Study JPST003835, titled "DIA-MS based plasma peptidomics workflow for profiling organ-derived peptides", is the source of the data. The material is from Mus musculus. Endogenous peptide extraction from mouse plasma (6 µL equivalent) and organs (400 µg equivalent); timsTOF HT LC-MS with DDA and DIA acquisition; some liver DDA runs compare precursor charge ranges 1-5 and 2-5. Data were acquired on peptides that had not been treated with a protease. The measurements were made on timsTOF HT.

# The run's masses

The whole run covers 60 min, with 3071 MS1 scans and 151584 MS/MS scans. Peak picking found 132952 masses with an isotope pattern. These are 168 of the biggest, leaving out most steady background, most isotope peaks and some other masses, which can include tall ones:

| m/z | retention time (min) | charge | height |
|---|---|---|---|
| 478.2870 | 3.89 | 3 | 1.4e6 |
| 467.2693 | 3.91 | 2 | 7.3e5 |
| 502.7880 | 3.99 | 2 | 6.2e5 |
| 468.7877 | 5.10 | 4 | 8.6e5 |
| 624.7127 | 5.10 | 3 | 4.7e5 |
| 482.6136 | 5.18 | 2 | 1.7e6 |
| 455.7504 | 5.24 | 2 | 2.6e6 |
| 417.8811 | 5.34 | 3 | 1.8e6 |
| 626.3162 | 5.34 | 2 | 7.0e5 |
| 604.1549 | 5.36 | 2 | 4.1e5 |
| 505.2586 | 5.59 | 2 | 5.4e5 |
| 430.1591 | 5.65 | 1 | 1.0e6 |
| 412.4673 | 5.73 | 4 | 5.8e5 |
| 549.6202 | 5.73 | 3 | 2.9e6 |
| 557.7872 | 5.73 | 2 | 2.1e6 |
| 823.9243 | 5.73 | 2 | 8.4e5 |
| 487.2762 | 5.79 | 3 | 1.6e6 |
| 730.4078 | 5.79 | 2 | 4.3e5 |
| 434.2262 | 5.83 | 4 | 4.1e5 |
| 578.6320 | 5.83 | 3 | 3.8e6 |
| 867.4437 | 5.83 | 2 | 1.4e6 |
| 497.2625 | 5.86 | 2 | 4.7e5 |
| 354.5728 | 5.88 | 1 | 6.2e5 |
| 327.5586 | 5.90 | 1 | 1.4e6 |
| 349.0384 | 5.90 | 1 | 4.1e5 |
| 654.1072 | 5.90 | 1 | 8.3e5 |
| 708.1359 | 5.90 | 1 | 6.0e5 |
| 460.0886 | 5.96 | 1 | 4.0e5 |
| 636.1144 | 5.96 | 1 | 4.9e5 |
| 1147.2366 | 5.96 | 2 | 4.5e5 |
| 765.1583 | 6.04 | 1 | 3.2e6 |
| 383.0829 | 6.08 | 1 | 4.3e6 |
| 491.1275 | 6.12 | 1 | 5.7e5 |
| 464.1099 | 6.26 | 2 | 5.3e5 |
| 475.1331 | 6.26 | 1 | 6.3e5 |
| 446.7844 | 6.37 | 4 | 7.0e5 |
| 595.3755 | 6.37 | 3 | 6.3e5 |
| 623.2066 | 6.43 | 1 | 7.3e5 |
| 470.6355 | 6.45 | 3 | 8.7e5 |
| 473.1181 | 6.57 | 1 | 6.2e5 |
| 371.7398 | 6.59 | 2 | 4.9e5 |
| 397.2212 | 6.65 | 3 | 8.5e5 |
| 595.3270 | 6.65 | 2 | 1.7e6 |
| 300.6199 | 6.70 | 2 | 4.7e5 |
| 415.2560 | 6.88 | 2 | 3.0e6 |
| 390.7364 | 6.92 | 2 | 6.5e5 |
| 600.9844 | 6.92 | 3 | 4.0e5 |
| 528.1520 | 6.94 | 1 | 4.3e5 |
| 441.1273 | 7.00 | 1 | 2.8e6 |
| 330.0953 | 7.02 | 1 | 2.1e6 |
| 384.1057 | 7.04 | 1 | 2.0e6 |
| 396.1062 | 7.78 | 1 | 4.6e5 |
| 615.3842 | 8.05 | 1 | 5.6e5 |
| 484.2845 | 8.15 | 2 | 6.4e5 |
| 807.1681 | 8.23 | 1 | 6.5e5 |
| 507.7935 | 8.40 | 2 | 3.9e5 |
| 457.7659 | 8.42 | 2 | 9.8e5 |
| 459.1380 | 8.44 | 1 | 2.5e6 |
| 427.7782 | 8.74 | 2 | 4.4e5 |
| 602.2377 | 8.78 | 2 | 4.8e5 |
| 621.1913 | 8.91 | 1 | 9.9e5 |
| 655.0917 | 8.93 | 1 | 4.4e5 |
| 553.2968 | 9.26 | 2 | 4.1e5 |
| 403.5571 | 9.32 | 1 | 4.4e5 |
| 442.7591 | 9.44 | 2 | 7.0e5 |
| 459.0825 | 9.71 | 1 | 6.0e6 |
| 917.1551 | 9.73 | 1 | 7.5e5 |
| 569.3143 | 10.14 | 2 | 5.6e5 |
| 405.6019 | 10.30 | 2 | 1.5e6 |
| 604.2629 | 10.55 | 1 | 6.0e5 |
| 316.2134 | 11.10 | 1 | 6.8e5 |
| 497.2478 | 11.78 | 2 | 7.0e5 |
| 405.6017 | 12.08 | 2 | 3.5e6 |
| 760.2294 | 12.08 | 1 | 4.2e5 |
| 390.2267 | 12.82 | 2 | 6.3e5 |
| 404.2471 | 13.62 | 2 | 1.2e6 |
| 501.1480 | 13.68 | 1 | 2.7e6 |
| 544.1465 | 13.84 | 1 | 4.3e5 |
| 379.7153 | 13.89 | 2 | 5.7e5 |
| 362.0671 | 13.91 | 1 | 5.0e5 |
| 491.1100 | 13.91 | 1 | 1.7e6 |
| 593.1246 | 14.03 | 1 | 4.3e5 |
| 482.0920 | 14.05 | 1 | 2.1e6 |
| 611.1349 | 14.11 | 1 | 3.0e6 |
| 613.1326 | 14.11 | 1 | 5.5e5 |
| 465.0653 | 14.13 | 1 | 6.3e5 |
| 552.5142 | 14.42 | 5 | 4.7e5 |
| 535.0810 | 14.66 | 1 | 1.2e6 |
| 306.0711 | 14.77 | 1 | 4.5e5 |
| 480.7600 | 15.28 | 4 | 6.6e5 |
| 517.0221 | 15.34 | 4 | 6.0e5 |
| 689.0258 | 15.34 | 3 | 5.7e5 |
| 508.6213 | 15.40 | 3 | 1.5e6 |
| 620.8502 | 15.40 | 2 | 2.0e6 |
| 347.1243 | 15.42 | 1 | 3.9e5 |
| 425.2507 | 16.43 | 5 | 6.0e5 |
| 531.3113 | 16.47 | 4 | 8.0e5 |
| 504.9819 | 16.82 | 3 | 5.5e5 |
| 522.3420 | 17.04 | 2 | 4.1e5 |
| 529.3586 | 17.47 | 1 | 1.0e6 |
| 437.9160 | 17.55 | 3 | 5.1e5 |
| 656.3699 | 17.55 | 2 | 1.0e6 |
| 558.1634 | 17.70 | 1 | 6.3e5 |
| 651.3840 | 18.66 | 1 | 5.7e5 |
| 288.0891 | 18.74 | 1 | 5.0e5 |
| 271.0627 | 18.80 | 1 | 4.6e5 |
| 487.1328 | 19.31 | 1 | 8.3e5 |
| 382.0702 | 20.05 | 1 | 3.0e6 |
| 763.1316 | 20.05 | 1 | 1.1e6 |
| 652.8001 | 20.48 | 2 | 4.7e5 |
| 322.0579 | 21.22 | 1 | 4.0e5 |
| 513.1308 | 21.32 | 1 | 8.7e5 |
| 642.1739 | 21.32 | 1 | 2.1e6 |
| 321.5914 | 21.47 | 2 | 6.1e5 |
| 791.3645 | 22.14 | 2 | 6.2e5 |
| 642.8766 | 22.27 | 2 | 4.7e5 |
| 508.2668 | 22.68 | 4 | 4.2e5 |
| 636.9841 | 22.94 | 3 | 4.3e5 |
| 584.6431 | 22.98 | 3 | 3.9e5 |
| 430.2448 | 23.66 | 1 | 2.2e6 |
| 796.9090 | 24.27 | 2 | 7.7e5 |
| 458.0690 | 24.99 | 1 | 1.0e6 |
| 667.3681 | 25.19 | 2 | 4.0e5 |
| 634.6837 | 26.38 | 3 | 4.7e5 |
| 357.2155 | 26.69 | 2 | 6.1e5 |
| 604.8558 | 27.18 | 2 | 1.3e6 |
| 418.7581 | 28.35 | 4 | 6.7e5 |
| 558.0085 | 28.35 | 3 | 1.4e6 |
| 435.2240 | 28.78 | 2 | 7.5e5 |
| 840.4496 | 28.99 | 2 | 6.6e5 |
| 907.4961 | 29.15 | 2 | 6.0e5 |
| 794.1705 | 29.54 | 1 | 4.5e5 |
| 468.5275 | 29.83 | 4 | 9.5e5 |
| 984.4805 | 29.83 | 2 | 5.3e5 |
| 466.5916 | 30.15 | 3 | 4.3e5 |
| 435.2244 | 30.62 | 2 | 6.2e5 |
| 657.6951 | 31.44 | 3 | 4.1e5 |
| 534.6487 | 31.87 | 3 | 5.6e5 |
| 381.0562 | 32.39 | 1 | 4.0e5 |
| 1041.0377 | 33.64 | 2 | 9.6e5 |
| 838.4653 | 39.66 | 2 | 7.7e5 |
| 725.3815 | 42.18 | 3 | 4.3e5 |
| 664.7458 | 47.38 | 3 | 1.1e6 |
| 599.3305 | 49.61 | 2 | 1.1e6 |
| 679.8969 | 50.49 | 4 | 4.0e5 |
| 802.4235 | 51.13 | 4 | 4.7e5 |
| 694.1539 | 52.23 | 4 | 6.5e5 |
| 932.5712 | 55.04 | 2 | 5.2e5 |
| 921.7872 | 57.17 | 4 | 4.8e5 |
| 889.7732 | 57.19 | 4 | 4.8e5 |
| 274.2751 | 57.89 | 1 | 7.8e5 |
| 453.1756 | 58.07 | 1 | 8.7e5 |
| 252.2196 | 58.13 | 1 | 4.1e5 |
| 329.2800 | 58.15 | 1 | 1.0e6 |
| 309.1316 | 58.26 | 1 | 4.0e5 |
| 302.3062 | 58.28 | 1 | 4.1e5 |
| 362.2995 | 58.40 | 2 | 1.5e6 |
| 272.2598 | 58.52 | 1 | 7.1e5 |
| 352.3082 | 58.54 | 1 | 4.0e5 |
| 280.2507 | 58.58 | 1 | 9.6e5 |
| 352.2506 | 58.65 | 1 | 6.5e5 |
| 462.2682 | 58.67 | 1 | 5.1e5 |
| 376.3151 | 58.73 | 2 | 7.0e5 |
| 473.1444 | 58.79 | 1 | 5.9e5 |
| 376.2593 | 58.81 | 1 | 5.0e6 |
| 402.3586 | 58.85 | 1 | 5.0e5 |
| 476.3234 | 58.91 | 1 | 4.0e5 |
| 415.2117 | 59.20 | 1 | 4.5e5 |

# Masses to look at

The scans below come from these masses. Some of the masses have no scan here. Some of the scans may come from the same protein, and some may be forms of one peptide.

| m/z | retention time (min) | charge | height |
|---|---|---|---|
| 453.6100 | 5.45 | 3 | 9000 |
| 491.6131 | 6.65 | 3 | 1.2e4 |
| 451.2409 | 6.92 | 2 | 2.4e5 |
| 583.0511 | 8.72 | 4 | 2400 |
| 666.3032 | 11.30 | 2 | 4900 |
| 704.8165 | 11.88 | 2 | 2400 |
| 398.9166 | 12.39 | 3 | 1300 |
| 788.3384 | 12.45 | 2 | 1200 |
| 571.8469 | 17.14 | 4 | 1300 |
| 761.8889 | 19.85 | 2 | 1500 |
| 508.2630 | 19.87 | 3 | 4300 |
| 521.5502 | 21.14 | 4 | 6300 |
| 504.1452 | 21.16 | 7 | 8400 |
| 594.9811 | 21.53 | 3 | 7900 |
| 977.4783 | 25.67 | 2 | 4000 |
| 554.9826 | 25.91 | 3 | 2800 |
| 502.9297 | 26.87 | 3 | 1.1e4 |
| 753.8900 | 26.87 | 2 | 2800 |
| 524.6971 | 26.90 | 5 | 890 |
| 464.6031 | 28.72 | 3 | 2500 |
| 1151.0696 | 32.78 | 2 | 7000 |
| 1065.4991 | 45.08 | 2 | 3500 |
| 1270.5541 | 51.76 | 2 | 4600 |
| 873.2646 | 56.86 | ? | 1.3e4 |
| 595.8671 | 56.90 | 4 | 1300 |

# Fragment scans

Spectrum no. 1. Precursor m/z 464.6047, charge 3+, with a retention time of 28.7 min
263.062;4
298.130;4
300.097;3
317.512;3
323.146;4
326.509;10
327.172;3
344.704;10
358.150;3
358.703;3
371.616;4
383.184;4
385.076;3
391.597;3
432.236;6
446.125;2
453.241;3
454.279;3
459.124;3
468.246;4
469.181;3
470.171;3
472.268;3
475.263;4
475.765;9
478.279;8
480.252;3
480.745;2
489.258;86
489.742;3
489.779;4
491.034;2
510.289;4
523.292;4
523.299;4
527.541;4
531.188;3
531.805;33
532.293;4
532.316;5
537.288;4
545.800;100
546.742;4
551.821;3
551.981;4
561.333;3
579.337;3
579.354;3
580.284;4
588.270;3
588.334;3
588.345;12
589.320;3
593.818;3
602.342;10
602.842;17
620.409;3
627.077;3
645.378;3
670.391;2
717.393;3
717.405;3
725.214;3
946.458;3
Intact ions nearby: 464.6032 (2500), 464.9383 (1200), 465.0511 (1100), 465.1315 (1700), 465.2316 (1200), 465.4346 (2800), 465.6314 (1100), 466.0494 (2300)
Fragment assignments:
| m/z | ion |
|---|---|
| 579.337 | b5 |
| 358.703 | b6 2+ |
| 432.236 | b7 2+ |
| 489.258 | b8 2+ |
| 545.800 | b9 2+ |
| 602.342 | b10 2+ |
| 561.333 | b5-H2O |
| 480.252 | b8-H2O 2+ |
| 480.745 | b8-NH3 2+ |
| 537.288 | b9-NH3 2+ |
Proposed sequence: RHLATHFNLLIG
Reliability: almost certain, 99%
Protein: Liprin-beta-1 (Ppfibp1, Q8C8U0)

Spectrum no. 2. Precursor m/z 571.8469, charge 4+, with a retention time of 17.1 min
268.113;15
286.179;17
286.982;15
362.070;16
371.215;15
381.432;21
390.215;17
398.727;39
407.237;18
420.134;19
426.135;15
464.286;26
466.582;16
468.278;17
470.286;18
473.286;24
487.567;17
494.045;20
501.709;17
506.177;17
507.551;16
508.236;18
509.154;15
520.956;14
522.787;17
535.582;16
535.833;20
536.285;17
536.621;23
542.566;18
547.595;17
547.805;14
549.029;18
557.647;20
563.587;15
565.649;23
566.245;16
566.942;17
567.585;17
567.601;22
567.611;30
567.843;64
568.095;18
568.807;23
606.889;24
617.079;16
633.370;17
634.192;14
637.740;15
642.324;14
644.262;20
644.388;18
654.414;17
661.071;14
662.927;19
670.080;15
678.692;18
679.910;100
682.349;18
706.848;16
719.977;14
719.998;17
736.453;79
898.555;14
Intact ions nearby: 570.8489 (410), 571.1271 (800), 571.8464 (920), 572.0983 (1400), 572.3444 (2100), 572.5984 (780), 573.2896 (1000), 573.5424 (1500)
Fragment assignments:
| m/z | ion |
|---|---|
| 644.388 | y11 2+ |
| 679.910 | y12 2+ |
| 736.453 | y13 2+ |
| 407.237 | b6 2+ |
| 371.215 | b9 3+ |
| 898.555 | y16-H2O 2+ |
| 398.727 | b6-NH3 2+ |
| 547.805 | b9-NH3 2+ |
| 567.585 | p-NH3 4+ |
Proposed sequence: KRWTQLLANSATRKKKLLE
Reliability: about even, 60%
Could also be: none of these, about even, 40%
Protein: Spectrin alpha chain, non-erythrocytic 1 (Sptan1, P16546), if the peptide is right

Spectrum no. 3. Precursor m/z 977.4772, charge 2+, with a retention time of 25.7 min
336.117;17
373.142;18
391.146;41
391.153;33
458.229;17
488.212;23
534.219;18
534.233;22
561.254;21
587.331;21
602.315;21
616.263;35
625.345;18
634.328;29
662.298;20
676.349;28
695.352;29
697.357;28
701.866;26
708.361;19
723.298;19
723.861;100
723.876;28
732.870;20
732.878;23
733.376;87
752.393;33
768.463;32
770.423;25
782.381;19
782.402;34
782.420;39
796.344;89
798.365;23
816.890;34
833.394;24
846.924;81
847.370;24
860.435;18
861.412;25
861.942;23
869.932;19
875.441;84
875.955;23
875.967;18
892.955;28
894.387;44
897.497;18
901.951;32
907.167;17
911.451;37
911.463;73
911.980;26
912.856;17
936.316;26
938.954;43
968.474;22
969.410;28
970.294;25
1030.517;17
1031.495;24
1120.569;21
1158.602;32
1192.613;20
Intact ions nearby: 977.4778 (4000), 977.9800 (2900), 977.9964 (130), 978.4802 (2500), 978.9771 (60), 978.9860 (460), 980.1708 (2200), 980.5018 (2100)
Fragment assignments:
| m/z | ion |
|---|---|
| 391.146 | y4 |
| 561.254 | y6 |
| 662.298 | y7 |
| 1030.517 | y11 |
| 1158.602 | y12 |
| 534.219 | b5 |
| 796.344 | b7 |
| 1120.569 | b10 |
| 697.357 | b13 2+ |
| 732.870 | b14 2+ |
| 782.402 | b15 2+ |
| 846.924 | b16 2+ |
| 875.441 | b17 2+ |
| 373.142 | y4-H2O |
| 701.866 | y14-H2O 2+ |
| 860.435 | y17-H2O 2+ |
| 723.861 | b14-H2O 2+ |
| 901.951 | b18-H2O 2+ |
| 968.474 | p-H2O 2+ |
Proposed sequence: SEGPYYVKPVATTAVEGAD
Reliability: almost certain, 99%
Protein: 26S proteasome non-ATPase regulatory subunit 5 (Psmd5, Q8BJY1)

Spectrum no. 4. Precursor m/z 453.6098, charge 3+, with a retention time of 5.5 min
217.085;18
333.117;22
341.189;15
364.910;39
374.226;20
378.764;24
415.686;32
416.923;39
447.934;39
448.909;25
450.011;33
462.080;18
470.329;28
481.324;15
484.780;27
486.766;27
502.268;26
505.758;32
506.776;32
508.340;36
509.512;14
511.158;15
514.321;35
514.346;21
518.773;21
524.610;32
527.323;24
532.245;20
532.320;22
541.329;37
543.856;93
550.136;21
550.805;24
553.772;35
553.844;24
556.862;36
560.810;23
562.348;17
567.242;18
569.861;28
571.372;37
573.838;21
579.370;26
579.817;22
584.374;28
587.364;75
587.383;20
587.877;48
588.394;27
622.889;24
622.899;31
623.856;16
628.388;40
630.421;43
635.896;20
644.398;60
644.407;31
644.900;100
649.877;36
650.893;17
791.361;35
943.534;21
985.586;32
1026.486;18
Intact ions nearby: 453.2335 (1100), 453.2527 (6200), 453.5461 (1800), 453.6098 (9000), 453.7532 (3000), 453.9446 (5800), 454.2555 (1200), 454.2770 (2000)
Fragment assignments:
| m/z | ion |
|---|---|
| 374.226 | y3 |
| 630.421 | y5 |
| 508.340 | y8 2+ |
| 543.856 | y9 2+ |
| 587.364 | y10 2+ |
| 644.398 | y11 2+ |
| 985.586 | b9 |
| 484.780 | b9-NH3 2+ |
| 541.329 | b10-NH3 2+ |
| 447.934 | p-NH3 3+ |
| 514.346 | internal TRKK |
Proposed sequence: ANSATRKKKLLE
Reliability: almost certain, 99%
Protein: Spectrin alpha chain, non-erythrocytic 1 (Sptan1, P16546)

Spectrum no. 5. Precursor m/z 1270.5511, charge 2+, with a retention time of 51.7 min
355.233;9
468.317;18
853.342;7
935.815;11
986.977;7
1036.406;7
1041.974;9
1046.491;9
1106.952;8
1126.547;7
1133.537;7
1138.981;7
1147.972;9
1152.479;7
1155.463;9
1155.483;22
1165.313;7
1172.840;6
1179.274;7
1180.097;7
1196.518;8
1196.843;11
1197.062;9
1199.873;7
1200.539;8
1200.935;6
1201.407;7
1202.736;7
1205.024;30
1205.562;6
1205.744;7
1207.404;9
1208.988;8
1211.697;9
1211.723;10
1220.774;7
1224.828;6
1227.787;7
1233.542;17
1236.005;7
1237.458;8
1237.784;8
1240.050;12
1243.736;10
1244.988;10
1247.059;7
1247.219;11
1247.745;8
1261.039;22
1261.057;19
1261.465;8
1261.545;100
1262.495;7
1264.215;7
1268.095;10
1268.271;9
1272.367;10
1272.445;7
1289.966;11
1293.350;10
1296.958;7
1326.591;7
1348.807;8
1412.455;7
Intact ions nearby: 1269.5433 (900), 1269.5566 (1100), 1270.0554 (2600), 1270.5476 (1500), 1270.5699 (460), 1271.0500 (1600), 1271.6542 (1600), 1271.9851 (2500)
Fragment assignments: none
Proposed sequence: not identified

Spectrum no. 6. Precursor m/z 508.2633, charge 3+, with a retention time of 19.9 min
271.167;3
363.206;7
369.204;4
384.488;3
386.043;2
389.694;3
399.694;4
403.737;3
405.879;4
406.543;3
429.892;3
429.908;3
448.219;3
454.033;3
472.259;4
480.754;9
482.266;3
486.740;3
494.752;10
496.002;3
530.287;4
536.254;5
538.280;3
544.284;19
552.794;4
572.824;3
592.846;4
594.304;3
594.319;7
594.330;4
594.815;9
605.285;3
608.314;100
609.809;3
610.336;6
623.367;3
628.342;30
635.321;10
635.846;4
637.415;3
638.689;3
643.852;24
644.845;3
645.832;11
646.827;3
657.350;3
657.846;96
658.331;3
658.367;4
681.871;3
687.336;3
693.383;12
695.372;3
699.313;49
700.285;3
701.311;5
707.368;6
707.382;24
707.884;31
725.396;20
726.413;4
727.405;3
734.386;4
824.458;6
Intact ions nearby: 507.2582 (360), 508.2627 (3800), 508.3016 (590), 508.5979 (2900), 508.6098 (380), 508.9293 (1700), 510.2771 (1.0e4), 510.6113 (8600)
Fragment assignments:
| m/z | ion |
|---|---|
| 536.254 | y4 |
| 699.313 | y5 |
| 399.694 | y6 2+ |
| 448.219 | y7 2+ |
| 628.342 | b6 |
| 725.396 | b7 |
| 363.206 | b7 2+ |
| 824.458 | b8 |
| 645.832 | b11 2+ |
| 695.372 | b12 2+ |
| 734.386 | y6-CH4SO |
| 610.336 | b6-H2O |
| 707.382 | b7-H2O |
| 403.737 | b8-H2O 2+ |
Proposed sequence: SLRVGDPVYRM(ox)VD
Reliability: almost certain, 99%
Protein: Mitochondrial amidoxime reducing component 2 (Mtarc2, Q922Q1)

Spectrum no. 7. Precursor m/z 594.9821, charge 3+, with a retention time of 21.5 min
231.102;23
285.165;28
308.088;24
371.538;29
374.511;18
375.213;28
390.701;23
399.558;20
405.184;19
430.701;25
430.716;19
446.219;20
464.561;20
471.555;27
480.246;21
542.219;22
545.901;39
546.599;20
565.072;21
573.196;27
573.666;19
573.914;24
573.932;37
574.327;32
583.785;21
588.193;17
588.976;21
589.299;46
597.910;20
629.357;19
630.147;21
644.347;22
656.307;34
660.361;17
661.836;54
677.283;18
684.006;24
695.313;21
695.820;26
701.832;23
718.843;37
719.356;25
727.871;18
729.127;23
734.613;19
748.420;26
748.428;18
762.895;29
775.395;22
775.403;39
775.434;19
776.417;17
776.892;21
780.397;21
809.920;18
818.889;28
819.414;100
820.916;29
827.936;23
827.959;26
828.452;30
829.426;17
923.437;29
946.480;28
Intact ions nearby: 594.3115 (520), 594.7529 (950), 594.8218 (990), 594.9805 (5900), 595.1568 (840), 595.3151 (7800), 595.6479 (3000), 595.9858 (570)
Fragment assignments:
| m/z | ion |
|---|---|
| 748.420 | y6 |
| 660.361 | y12 2+ |
| 695.313 | b7 |
| 583.785 | b11 2+ |
| 661.836 | b12 2+ |
| 775.395 | b14 2+ |
| 446.219 | b4-H2O |
| 809.920 | b15-H2O 2+ |
| 588.976 | p-H2O 3+ |
| 589.299 | p-NH3 3+ |
Proposed sequence: SGYRGSSLNIMRNLSK
Reliability: highly likely, 90%
Protein: Ketosamine-3-kinase (Fn3krp, Q8K274)

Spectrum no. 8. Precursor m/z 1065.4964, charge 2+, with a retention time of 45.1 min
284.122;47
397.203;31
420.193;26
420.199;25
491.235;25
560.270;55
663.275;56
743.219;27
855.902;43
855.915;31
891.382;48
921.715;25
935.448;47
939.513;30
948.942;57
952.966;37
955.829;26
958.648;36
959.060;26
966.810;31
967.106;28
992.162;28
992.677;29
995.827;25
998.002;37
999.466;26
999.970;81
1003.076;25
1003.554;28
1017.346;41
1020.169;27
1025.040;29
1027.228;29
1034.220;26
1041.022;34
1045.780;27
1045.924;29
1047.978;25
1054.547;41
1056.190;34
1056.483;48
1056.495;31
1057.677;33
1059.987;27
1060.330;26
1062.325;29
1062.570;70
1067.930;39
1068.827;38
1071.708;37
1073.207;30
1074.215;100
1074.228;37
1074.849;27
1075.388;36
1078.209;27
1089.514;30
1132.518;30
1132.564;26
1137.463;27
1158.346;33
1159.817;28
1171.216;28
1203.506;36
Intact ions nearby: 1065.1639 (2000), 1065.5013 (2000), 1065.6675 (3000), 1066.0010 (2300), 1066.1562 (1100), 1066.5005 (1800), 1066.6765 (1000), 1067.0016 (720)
Fragment assignments:
| m/z | ion |
|---|---|
| 663.275 | y6 |
| 891.382 | y8 |
| 284.122 | b3 |
| 397.203 | b4 |
| 560.270 | b5 |
| 855.902 | b15 2+ |
| 948.942 | b16 2+ |
| 999.466 | b17 2+ |
| 1056.483 | p-H2O 2+ |
Proposed sequence: DPAIYFKEQFLDGDAWTN
Reliability: highly likely, 90%
Protein: Calreticulin (Calr, P14211)

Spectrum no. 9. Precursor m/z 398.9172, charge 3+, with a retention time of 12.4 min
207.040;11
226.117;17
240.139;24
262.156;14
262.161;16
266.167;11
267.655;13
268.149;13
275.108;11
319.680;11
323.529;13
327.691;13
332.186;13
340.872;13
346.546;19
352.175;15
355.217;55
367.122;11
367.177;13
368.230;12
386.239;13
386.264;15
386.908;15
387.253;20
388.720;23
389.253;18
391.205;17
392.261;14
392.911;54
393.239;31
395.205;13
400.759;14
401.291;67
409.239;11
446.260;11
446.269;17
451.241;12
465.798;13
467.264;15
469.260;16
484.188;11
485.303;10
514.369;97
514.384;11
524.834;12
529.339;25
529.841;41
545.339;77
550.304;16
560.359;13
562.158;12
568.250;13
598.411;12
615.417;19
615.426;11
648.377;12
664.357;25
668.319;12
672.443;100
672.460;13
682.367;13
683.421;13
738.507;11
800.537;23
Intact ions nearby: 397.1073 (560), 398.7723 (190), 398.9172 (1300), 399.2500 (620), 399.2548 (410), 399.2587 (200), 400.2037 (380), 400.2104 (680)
Fragment assignments:
| m/z | ion |
|---|---|
| 401.291 | y3 |
| 514.369 | y4 |
| 615.417 | y5 |
| 672.443 | y6 |
| 800.537 | y7 |
| 529.339 | y9 2+ |
| 395.205 | b3 |
| 262.156 | b4 2+ |
| 392.261 | y7-NH3 2+ |
| 332.186 | b6-H2O 2+ |
| 388.720 | b7-H2O 2+ |
| 467.264 | b8-NH3 2+ |
| 392.911 | p-H2O 3+ |
| 393.239 | p-NH3 3+ |
| 368.230 | internal KEK-H2O |
| 386.239 | internal KEK |
Proposed sequence: HKEKGTIRLL
Reliability: almost certain, 99%
Protein: Ran-specific GTPase-activating protein (Ranbp1, P34022)

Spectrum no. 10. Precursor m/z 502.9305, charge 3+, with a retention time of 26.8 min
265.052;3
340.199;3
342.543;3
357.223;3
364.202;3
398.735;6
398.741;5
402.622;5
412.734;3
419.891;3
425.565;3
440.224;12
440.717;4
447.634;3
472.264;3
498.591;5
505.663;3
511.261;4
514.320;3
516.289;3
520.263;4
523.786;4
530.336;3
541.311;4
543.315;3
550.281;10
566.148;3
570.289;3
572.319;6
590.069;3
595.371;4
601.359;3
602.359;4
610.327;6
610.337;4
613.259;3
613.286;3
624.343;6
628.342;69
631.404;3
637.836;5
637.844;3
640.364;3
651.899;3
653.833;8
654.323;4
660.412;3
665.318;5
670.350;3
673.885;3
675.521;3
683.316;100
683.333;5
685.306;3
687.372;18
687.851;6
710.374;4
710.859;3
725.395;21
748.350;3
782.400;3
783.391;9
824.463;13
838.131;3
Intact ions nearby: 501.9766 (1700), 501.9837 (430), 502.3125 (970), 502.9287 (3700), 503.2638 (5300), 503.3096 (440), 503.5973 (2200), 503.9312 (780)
Relative to scan 6, the neutral mass is about 16.00 Da lighter. Shared peaks include that scan's b6, b7 and b8. Moved by the same mass, divided by the ion's charge: that scan's b11 2+ to 637.836, b12 2+ to 687.372, y5 to 683.316, y7 2+ to 440.224.
Fragment assignments:
| m/z | ion |
|---|---|
| 683.316 | y5 |
| 440.224 | y7 2+ |
| 653.833 | y11 2+ |
| 710.374 | y12 2+ |
| 357.223 | b3 |
| 628.342 | b6 |
| 725.395 | b7 |
| 824.463 | b8 |
| 412.734 | b8 2+ |
| 572.319 | b10 2+ |
| 637.836 | b11 2+ |
| 687.372 | b12 2+ |
| 340.199 | b3-NH3 |
| 610.327 | b6-H2O |
| 550.281 | internal VYRM |
Proposed sequence: SLRVGDPVYRMVD
Reliability: almost certain, 99%
Protein: Mitochondrial amidoxime reducing component 2 (Mtarc2, Q922Q1)

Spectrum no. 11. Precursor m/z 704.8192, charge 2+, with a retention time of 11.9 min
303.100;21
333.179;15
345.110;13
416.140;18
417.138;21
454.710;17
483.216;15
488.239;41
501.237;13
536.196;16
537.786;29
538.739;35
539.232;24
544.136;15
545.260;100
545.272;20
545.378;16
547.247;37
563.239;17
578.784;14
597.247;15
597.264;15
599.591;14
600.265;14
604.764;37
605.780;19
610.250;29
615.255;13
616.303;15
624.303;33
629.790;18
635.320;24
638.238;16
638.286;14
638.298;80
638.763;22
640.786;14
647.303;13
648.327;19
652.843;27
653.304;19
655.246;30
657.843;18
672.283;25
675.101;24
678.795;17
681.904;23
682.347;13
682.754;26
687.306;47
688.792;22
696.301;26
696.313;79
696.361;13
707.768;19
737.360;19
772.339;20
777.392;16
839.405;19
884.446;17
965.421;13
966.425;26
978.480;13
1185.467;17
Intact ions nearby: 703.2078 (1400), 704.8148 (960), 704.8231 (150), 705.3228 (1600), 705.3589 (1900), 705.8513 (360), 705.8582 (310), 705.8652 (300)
Fragment assignments:
| m/z | ion |
|---|---|
| 672.283 | y5 |
| 454.710 | y7 2+ |
| 965.421 | y8 |
| 483.216 | y8 2+ |
| 547.247 | y9 2+ |
| 604.764 | y10 2+ |
| 501.237 | b5 |
| 638.286 | b6 |
| 737.360 | b7 |
| 488.239 | b9 2+ |
| 545.260 | b10 2+ |
| 638.298 | b11 2+ |
| 417.138 | y3-NH3 |
| 655.246 | y5-NH3 |
| 538.739 | y9-NH3 2+ |
| 629.790 | b11-NH3 2+ |
| 696.301 | p-NH3 2+ |
Proposed sequence: SIDQGHVTHNWD
Reliability: almost certain, 99%
Protein: Homogentisate 1,2-dioxygenase (Hgd, O09173)

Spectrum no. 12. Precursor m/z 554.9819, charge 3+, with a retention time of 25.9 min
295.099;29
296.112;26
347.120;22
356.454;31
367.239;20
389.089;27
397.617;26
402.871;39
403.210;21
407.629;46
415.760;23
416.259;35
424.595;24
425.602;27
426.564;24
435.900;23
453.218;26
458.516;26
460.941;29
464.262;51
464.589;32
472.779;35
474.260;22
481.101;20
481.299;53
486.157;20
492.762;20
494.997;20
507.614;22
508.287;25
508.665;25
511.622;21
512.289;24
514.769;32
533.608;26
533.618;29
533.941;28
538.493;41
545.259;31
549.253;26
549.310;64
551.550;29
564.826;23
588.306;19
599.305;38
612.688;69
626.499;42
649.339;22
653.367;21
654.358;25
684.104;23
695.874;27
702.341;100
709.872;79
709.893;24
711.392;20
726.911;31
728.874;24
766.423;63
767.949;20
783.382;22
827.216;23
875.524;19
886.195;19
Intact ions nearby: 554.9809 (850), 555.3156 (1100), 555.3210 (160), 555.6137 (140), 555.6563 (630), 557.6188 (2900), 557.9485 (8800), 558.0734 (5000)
Fragment assignments:
| m/z | ion |
|---|---|
| 481.299 | y8 2+ |
| 702.341 | b6 |
| 709.872 | b12 2+ |
| 766.423 | b13 2+ |
| 367.239 | y6-NH3 2+ |
| 472.779 | y8-NH3 2+ |
| 549.310 | p-NH3 3+ |
Proposed sequence: SRLTEDPNHRVLLL
Reliability: about even, 60%
Could also be: none of these, about even, 40%
Protein: Choline dehydrogenase, mitochondrial (Chdh, Q8BJ64), if the peptide is right

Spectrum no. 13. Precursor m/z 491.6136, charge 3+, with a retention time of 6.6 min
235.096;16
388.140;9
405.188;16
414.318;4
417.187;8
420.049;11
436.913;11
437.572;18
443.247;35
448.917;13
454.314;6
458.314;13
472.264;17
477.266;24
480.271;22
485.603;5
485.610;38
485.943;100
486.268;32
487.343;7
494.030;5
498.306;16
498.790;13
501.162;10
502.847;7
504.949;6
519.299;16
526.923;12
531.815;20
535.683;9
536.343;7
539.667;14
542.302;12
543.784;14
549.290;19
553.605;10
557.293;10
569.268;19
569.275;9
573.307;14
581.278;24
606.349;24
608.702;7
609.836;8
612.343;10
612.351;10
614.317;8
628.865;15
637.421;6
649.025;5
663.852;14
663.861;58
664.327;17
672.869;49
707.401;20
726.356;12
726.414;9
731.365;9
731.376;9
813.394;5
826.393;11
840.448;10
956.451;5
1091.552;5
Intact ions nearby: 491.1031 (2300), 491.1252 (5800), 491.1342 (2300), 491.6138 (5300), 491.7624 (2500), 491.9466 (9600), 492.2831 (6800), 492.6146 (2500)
Fragment assignments:
| m/z | ion |
|---|---|
| 477.266 | y4 |
| 498.306 | b4 |
| 612.343 | b5 |
| 840.448 | b7 |
| 498.790 | b8 2+ |
| 542.302 | b9 2+ |
| 606.349 | b10 2+ |
| 663.861 | b11 2+ |
| 731.365 | y6-NH3 |
| 543.784 | y9-H2O 2+ |
| 485.610 | p-H2O 3+ |
| 485.943 | p-NH3 3+ |
Proposed sequence: RVLENLDRSKDK
Reliability: almost certain, 99%
Protein: BRI3-binding protein (Bri3bp, Q8BXV2)

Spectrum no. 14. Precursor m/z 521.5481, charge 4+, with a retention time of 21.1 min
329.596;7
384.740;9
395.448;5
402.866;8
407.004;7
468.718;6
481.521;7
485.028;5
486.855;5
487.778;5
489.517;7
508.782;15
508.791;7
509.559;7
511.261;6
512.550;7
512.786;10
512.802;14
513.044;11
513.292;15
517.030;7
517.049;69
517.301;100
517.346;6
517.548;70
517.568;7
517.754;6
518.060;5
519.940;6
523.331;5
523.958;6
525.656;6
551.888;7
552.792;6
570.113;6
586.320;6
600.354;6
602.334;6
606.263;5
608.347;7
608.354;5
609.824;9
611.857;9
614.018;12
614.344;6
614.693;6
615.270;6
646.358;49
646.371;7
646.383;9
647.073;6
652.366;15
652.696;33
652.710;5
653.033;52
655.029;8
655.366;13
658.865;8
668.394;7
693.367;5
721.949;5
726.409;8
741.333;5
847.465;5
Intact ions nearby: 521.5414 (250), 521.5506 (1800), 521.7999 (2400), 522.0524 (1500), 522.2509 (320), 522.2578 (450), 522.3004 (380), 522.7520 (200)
Fragment assignments:
| m/z | ion |
|---|---|
| 552.792 | y9 2+ |
| 658.865 | y11 2+ |
| 611.857 | b10 2+ |
| 668.394 | b11 2+ |
| 847.465 | b14 2+ |
| 646.358 | b16 3+ |
| 517.049 | p-H2O 4+ |
| 517.301 | p-NH3 4+ |
| 517.548 | p-NH3 4+ 13C |
Proposed sequence: NIRLNRVLENLDRSKDK
Reliability: highly likely, 90%
Protein: BRI3-binding protein (Bri3bp, Q8BXV2)

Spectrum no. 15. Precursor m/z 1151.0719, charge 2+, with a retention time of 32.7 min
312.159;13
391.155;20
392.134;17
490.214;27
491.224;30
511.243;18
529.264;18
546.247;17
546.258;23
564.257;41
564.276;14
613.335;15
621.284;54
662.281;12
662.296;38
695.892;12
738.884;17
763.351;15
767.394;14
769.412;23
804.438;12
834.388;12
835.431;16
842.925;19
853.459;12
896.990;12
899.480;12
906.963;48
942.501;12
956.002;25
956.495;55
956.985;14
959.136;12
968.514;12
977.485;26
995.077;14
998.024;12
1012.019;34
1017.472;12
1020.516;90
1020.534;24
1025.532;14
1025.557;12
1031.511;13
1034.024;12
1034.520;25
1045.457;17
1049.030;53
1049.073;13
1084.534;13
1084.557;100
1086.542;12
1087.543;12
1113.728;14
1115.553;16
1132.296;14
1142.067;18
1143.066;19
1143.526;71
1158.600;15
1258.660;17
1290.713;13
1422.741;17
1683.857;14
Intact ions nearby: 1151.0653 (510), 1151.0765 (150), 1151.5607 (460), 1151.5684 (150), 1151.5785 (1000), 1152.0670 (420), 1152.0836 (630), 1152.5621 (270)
Compared with scan 3, this peptide measures about 347.19 Da heavier. Shared peaks include that scan's y7 and y12. Moved by the same mass, divided by the ion's charge: scan 3's b7 to 1143.526 (b10 here), b15 2+ to 956.002 (b18 2+ here), b16 2+ to 1020.516 (b19 2+ here), b17 2+ to 1049.030 (b20 2+ here).
Fragment assignments:
| m/z | ion |
|---|---|
| 490.214 | y5 |
| 662.296 | y7 |
| 763.351 | y8 |
| 834.388 | y9 |
| 1158.600 | y12 |
| 977.485 | y19 2+ |
| 1034.024 | y20 2+ |
| 1115.553 | y21 2+ |
| 564.276 | b5 |
| 621.284 | b6 |
| 1143.526 | b10 |
| 956.002 | b18 2+ |
| 1020.516 | b19 2+ |
| 1049.030 | b20 2+ |
| 1084.557 | b21 2+ |
| 546.258 | b5-H2O |
| 1012.019 | b19-NH3 2+ |
| 1142.067 | p-H2O 2+ |
| 956.495 | b18 2+ 13C |
| 1034.520 | y20 2+ 13C |
Proposed sequence: AYLSEGPYYVKPVATTAVEGAD
Reliability: almost certain, 99%
Protein: 26S proteasome non-ATPase regulatory subunit 5 (Psmd5, Q8BJY1)

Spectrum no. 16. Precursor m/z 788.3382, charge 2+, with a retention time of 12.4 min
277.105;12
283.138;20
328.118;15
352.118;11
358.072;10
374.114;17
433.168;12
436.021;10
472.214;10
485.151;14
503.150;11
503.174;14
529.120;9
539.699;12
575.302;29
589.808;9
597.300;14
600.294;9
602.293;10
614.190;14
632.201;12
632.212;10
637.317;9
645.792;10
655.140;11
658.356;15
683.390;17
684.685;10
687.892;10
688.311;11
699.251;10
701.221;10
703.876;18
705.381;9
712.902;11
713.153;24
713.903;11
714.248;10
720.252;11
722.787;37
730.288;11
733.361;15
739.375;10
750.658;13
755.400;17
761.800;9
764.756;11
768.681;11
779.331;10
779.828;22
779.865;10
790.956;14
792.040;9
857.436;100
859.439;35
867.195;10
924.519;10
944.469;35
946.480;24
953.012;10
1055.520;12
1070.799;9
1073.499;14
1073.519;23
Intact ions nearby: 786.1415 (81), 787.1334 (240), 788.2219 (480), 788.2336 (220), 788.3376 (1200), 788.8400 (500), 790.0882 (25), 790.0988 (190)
Fragment assignments:
| m/z | ion |
|---|---|
| 575.302 | y5 |
| 857.436 | y8 |
| 944.469 | y9 |
| 1073.519 | y10 |
| 374.114 | b3 |
| 632.201 | b5 |
| 722.787 | b13 2+ |
| 485.151 | b4-H2O |
| 614.190 | b5-H2O |
| 701.221 | b6-H2O |
| 779.331 | p-H2O 2+ |
| 779.828 | p-NH3 2+ |
| 283.138 | internal PGQ |
| 597.300 | internal PGQAKD |
Proposed sequence: EDEEESPGQAKDEL
Reliability: highly likely, 90%
Protein: Calreticulin (Calr, P14211)

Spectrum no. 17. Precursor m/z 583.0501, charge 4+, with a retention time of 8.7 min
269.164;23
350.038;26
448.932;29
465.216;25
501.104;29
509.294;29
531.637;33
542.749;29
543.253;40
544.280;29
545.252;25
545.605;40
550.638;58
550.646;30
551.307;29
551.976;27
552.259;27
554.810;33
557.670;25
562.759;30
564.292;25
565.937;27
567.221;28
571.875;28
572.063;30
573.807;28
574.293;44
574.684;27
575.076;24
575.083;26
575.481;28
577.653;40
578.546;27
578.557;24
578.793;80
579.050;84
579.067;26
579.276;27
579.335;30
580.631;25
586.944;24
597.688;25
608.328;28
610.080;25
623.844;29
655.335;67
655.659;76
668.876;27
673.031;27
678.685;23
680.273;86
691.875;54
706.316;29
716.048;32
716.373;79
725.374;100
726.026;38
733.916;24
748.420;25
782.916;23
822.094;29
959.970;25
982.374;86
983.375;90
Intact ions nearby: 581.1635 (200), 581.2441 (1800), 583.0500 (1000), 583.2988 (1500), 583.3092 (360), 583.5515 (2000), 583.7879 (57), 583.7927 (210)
Fragment assignments:
| m/z | ion |
|---|---|
| 269.164 | y2 |
| 573.807 | y10 2+ |
| 691.875 | y12 2+ |
| 748.420 | y13 2+ |
| 531.637 | y14 3+ |
| 550.638 | y15 3+ |
| 680.273 | b6 |
| 542.749 | b10 2+ |
| 655.335 | b18 3+ |
| 725.374 | b20 3+ |
| 465.216 | b9-H2O 2+ |
| 578.546 | p-H2O 4+ |
| 578.793 | p-NH3 4+ |
Proposed sequence: MYRGGDGPLHVSRGKTNHPLH
Reliability: highly likely, 90%
Protein: Choline dehydrogenase, mitochondrial (Chdh, Q8BJ64)

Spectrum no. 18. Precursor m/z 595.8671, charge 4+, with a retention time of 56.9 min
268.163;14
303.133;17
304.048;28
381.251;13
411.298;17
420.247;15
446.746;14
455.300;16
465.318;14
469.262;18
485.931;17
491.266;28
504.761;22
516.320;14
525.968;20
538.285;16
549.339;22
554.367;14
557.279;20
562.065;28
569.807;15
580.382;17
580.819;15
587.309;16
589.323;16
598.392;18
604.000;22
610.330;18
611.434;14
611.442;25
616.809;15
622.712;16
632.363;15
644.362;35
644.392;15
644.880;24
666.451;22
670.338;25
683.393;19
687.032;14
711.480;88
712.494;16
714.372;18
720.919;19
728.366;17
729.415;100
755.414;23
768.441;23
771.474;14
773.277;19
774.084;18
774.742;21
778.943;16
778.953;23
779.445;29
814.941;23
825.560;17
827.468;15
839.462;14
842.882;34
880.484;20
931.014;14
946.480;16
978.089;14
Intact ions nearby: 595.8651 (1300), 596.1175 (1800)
Fragment assignments:
| m/z | ion |
|---|---|
| 728.366 | y6 |
| 538.285 | y9 2+ |
| 644.362 | y11 2+ |
| 729.415 | y13 2+ |
| 778.953 | y14 2+ |
| 978.089 | y18 2+ |
| 711.480 | b7 |
| 411.298 | internal LLAL |
Proposed sequence: AKLLALTLVGLVLALYKNHRSS
Reliability: highly likely, 90%
Protein: Serum paraoxonase/arylesterase 1 (Pon1, P52430)

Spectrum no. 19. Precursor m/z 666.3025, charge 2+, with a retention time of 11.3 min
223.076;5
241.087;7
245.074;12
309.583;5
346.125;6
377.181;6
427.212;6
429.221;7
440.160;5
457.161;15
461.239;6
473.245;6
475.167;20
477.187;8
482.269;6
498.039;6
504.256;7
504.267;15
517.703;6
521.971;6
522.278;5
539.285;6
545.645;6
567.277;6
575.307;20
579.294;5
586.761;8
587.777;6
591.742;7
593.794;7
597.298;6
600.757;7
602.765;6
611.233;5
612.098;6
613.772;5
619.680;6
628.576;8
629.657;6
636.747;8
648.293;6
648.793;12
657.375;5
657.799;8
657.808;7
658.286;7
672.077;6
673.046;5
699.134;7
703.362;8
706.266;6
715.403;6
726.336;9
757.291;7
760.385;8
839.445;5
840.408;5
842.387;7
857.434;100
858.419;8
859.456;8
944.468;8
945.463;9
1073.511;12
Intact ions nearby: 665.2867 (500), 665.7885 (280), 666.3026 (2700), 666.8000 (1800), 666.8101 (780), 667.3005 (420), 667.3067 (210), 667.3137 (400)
Against scan 16, the neutral mass is about 244.07 Da lighter. Recurring here: that scan's y5, y8, y9 and y10. Moved by the same mass, divided by the ion's charge: scan 16's b13 2+ to 600.757 (b11 2+ here).
Fragment assignments:
| m/z | ion |
|---|---|
| 504.267 | y4 |
| 575.307 | y5 |
| 703.362 | y6 |
| 760.385 | y7 |
| 857.434 | y8 |
| 429.221 | y8 2+ |
| 944.468 | y9 |
| 1073.511 | y10 |
| 475.167 | b4 |
| 757.291 | b7 |
| 600.757 | b11 2+ |
| 840.408 | y8-NH3 |
| 457.161 | b4-H2O |
| 611.233 | b6-H2O |
| 591.742 | b11-H2O 2+ |
| 346.125 | internal EES |
| 482.269 | internal PGQAK |
| 597.298 | internal PGQAKD |
| 945.463 | y9 13C |
Proposed sequence: EEESPGQAKDEL
Reliability: almost certain, 99%
Protein: Calreticulin (Calr, P14211)

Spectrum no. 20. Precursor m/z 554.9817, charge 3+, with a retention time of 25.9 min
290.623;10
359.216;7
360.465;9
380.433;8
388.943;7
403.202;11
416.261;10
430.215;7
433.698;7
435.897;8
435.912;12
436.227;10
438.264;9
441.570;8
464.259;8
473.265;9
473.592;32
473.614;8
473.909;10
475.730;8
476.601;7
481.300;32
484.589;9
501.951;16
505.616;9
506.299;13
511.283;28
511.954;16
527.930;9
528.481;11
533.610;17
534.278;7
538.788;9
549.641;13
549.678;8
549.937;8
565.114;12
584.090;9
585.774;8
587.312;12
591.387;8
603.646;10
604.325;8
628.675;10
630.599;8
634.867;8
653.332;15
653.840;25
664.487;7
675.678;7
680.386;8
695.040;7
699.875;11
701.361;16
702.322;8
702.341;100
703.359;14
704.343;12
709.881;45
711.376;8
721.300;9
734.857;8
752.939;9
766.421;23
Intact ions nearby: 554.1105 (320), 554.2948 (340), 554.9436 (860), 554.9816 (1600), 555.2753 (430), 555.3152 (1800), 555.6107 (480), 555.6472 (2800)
Fragment assignments:
| m/z | ion |
|---|---|
| 481.300 | y8 2+ |
| 587.312 | b5 |
| 702.341 | b6 |
| 653.332 | b11 2+ |
| 709.881 | b12 2+ |
| 766.421 | b13 2+ |
| 701.361 | b12-NH3 2+ |
Proposed sequence: SRLTEDPNHRVLLL
Reliability: highly likely, 90%
Protein: Choline dehydrogenase, mitochondrial (Chdh, Q8BJ64)

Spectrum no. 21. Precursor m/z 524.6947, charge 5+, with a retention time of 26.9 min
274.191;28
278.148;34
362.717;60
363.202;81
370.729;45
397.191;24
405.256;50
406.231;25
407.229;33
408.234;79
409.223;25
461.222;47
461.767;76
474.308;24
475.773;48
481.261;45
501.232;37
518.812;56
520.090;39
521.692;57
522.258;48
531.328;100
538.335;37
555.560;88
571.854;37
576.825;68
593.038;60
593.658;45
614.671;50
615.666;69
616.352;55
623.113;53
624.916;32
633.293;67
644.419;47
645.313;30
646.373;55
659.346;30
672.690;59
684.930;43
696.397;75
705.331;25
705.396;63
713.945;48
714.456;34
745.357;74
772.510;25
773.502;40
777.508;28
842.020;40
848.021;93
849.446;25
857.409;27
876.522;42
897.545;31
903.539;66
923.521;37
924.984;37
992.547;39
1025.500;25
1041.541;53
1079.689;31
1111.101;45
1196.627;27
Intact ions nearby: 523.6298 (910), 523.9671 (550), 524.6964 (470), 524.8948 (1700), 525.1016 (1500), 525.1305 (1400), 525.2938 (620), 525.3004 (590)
Fragment assignments:
| m/z | ion |
|---|---|
| 274.191 | y2 |
| 474.308 | y4 |
| 531.328 | y5 |
| 644.419 | y6 |
| 772.510 | y7 |
| 684.930 | y12 2+ |
| 777.508 | y14 2+ |
| 842.020 | y15 2+ |
| 659.346 | b16 3+ |
| 897.545 | y16-NH3 2+ |
| 745.357 | b12-NH3 2+ |
Proposed sequence: MTRQEYQEKGVRVLEKLGVTVR
Reliability: highly likely, 90%
Protein: Actin-related protein 2 (Actr2, P61161)

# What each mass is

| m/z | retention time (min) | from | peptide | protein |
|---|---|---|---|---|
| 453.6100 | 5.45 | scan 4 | ANSATRKKKLLE | Sptan1 |
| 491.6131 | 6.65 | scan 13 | RVLENLDRSKDK | Bri3bp |
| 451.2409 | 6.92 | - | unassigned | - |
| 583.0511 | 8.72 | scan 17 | MYRGGDGPLHVSRGKTNHPLH | Chdh |
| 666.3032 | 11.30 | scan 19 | EEESPGQAKDEL | Calr |
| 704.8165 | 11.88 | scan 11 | SIDQGHVTHNWD | Hgd |
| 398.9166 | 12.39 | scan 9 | HKEKGTIRLL | Ranbp1 |
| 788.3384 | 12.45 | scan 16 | EDEEESPGQAKDEL | Calr |
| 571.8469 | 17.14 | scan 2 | KRWTQLLANSATRKKKLLE (uncertain) | Sptan1, if the peptide is right |
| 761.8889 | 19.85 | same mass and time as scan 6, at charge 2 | SLRVGDPVYRM(ox)VD | Mtarc2 |
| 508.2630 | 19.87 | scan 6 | SLRVGDPVYRM(ox)VD | Mtarc2 |
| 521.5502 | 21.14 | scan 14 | NIRLNRVLENLDRSKDK | Bri3bp |
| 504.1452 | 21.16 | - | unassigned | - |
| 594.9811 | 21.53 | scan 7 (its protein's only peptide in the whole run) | SGYRGSSLNIMRNLSK | Fn3krp (rests on one peptide) |
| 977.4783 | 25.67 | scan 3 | SEGPYYVKPVATTAVEGAD | Psmd5 |
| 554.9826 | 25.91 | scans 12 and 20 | SRLTEDPNHRVLLL | Chdh |
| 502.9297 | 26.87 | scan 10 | SLRVGDPVYRMVD | Mtarc2 |
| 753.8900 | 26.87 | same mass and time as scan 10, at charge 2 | SLRVGDPVYRMVD | Mtarc2 |
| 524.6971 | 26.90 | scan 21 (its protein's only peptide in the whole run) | MTRQEYQEKGVRVLEKLGVTVR | Actr2 (rests on one peptide) |
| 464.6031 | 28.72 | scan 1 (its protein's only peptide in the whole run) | RHLATHFNLLIG | Ppfibp1 (rests on one peptide) |
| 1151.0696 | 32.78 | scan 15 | AYLSEGPYYVKPVATTAVEGAD | Psmd5 |
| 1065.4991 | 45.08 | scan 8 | DPAIYFKEQFLDGDAWTN | Calr |
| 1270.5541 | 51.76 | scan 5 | unassigned | - |
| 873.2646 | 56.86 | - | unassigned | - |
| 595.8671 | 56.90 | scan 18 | AKLLALTLVGLVLALYKNHRSS | Pon1 |

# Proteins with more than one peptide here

- Scans 3 and 15: 2 peptides of 26S proteasome non-ATPase regulatory subunit 5 (Psmd5, Q8BJY1). These scans cover residues 483-504 of its 504 residues.
- Scans 8, 16 and 19: 3 peptides of Calreticulin (Calr, P14211). These scans cover residues 18-35 and 403-416 of its 416 residues.
- Scans 13 and 14: 2 peptides of BRI3-binding protein (Bri3bp, Q8BXV2). These scans cover residues 237-253 of its 253 residues.
- Scans 17 and 20: 2 peptides of Choline dehydrogenase, mitochondrial (Chdh, Q8BJ64). These scans cover residues 59-72 and 181-201 of its 596 residues. Scan 12 may belong here too.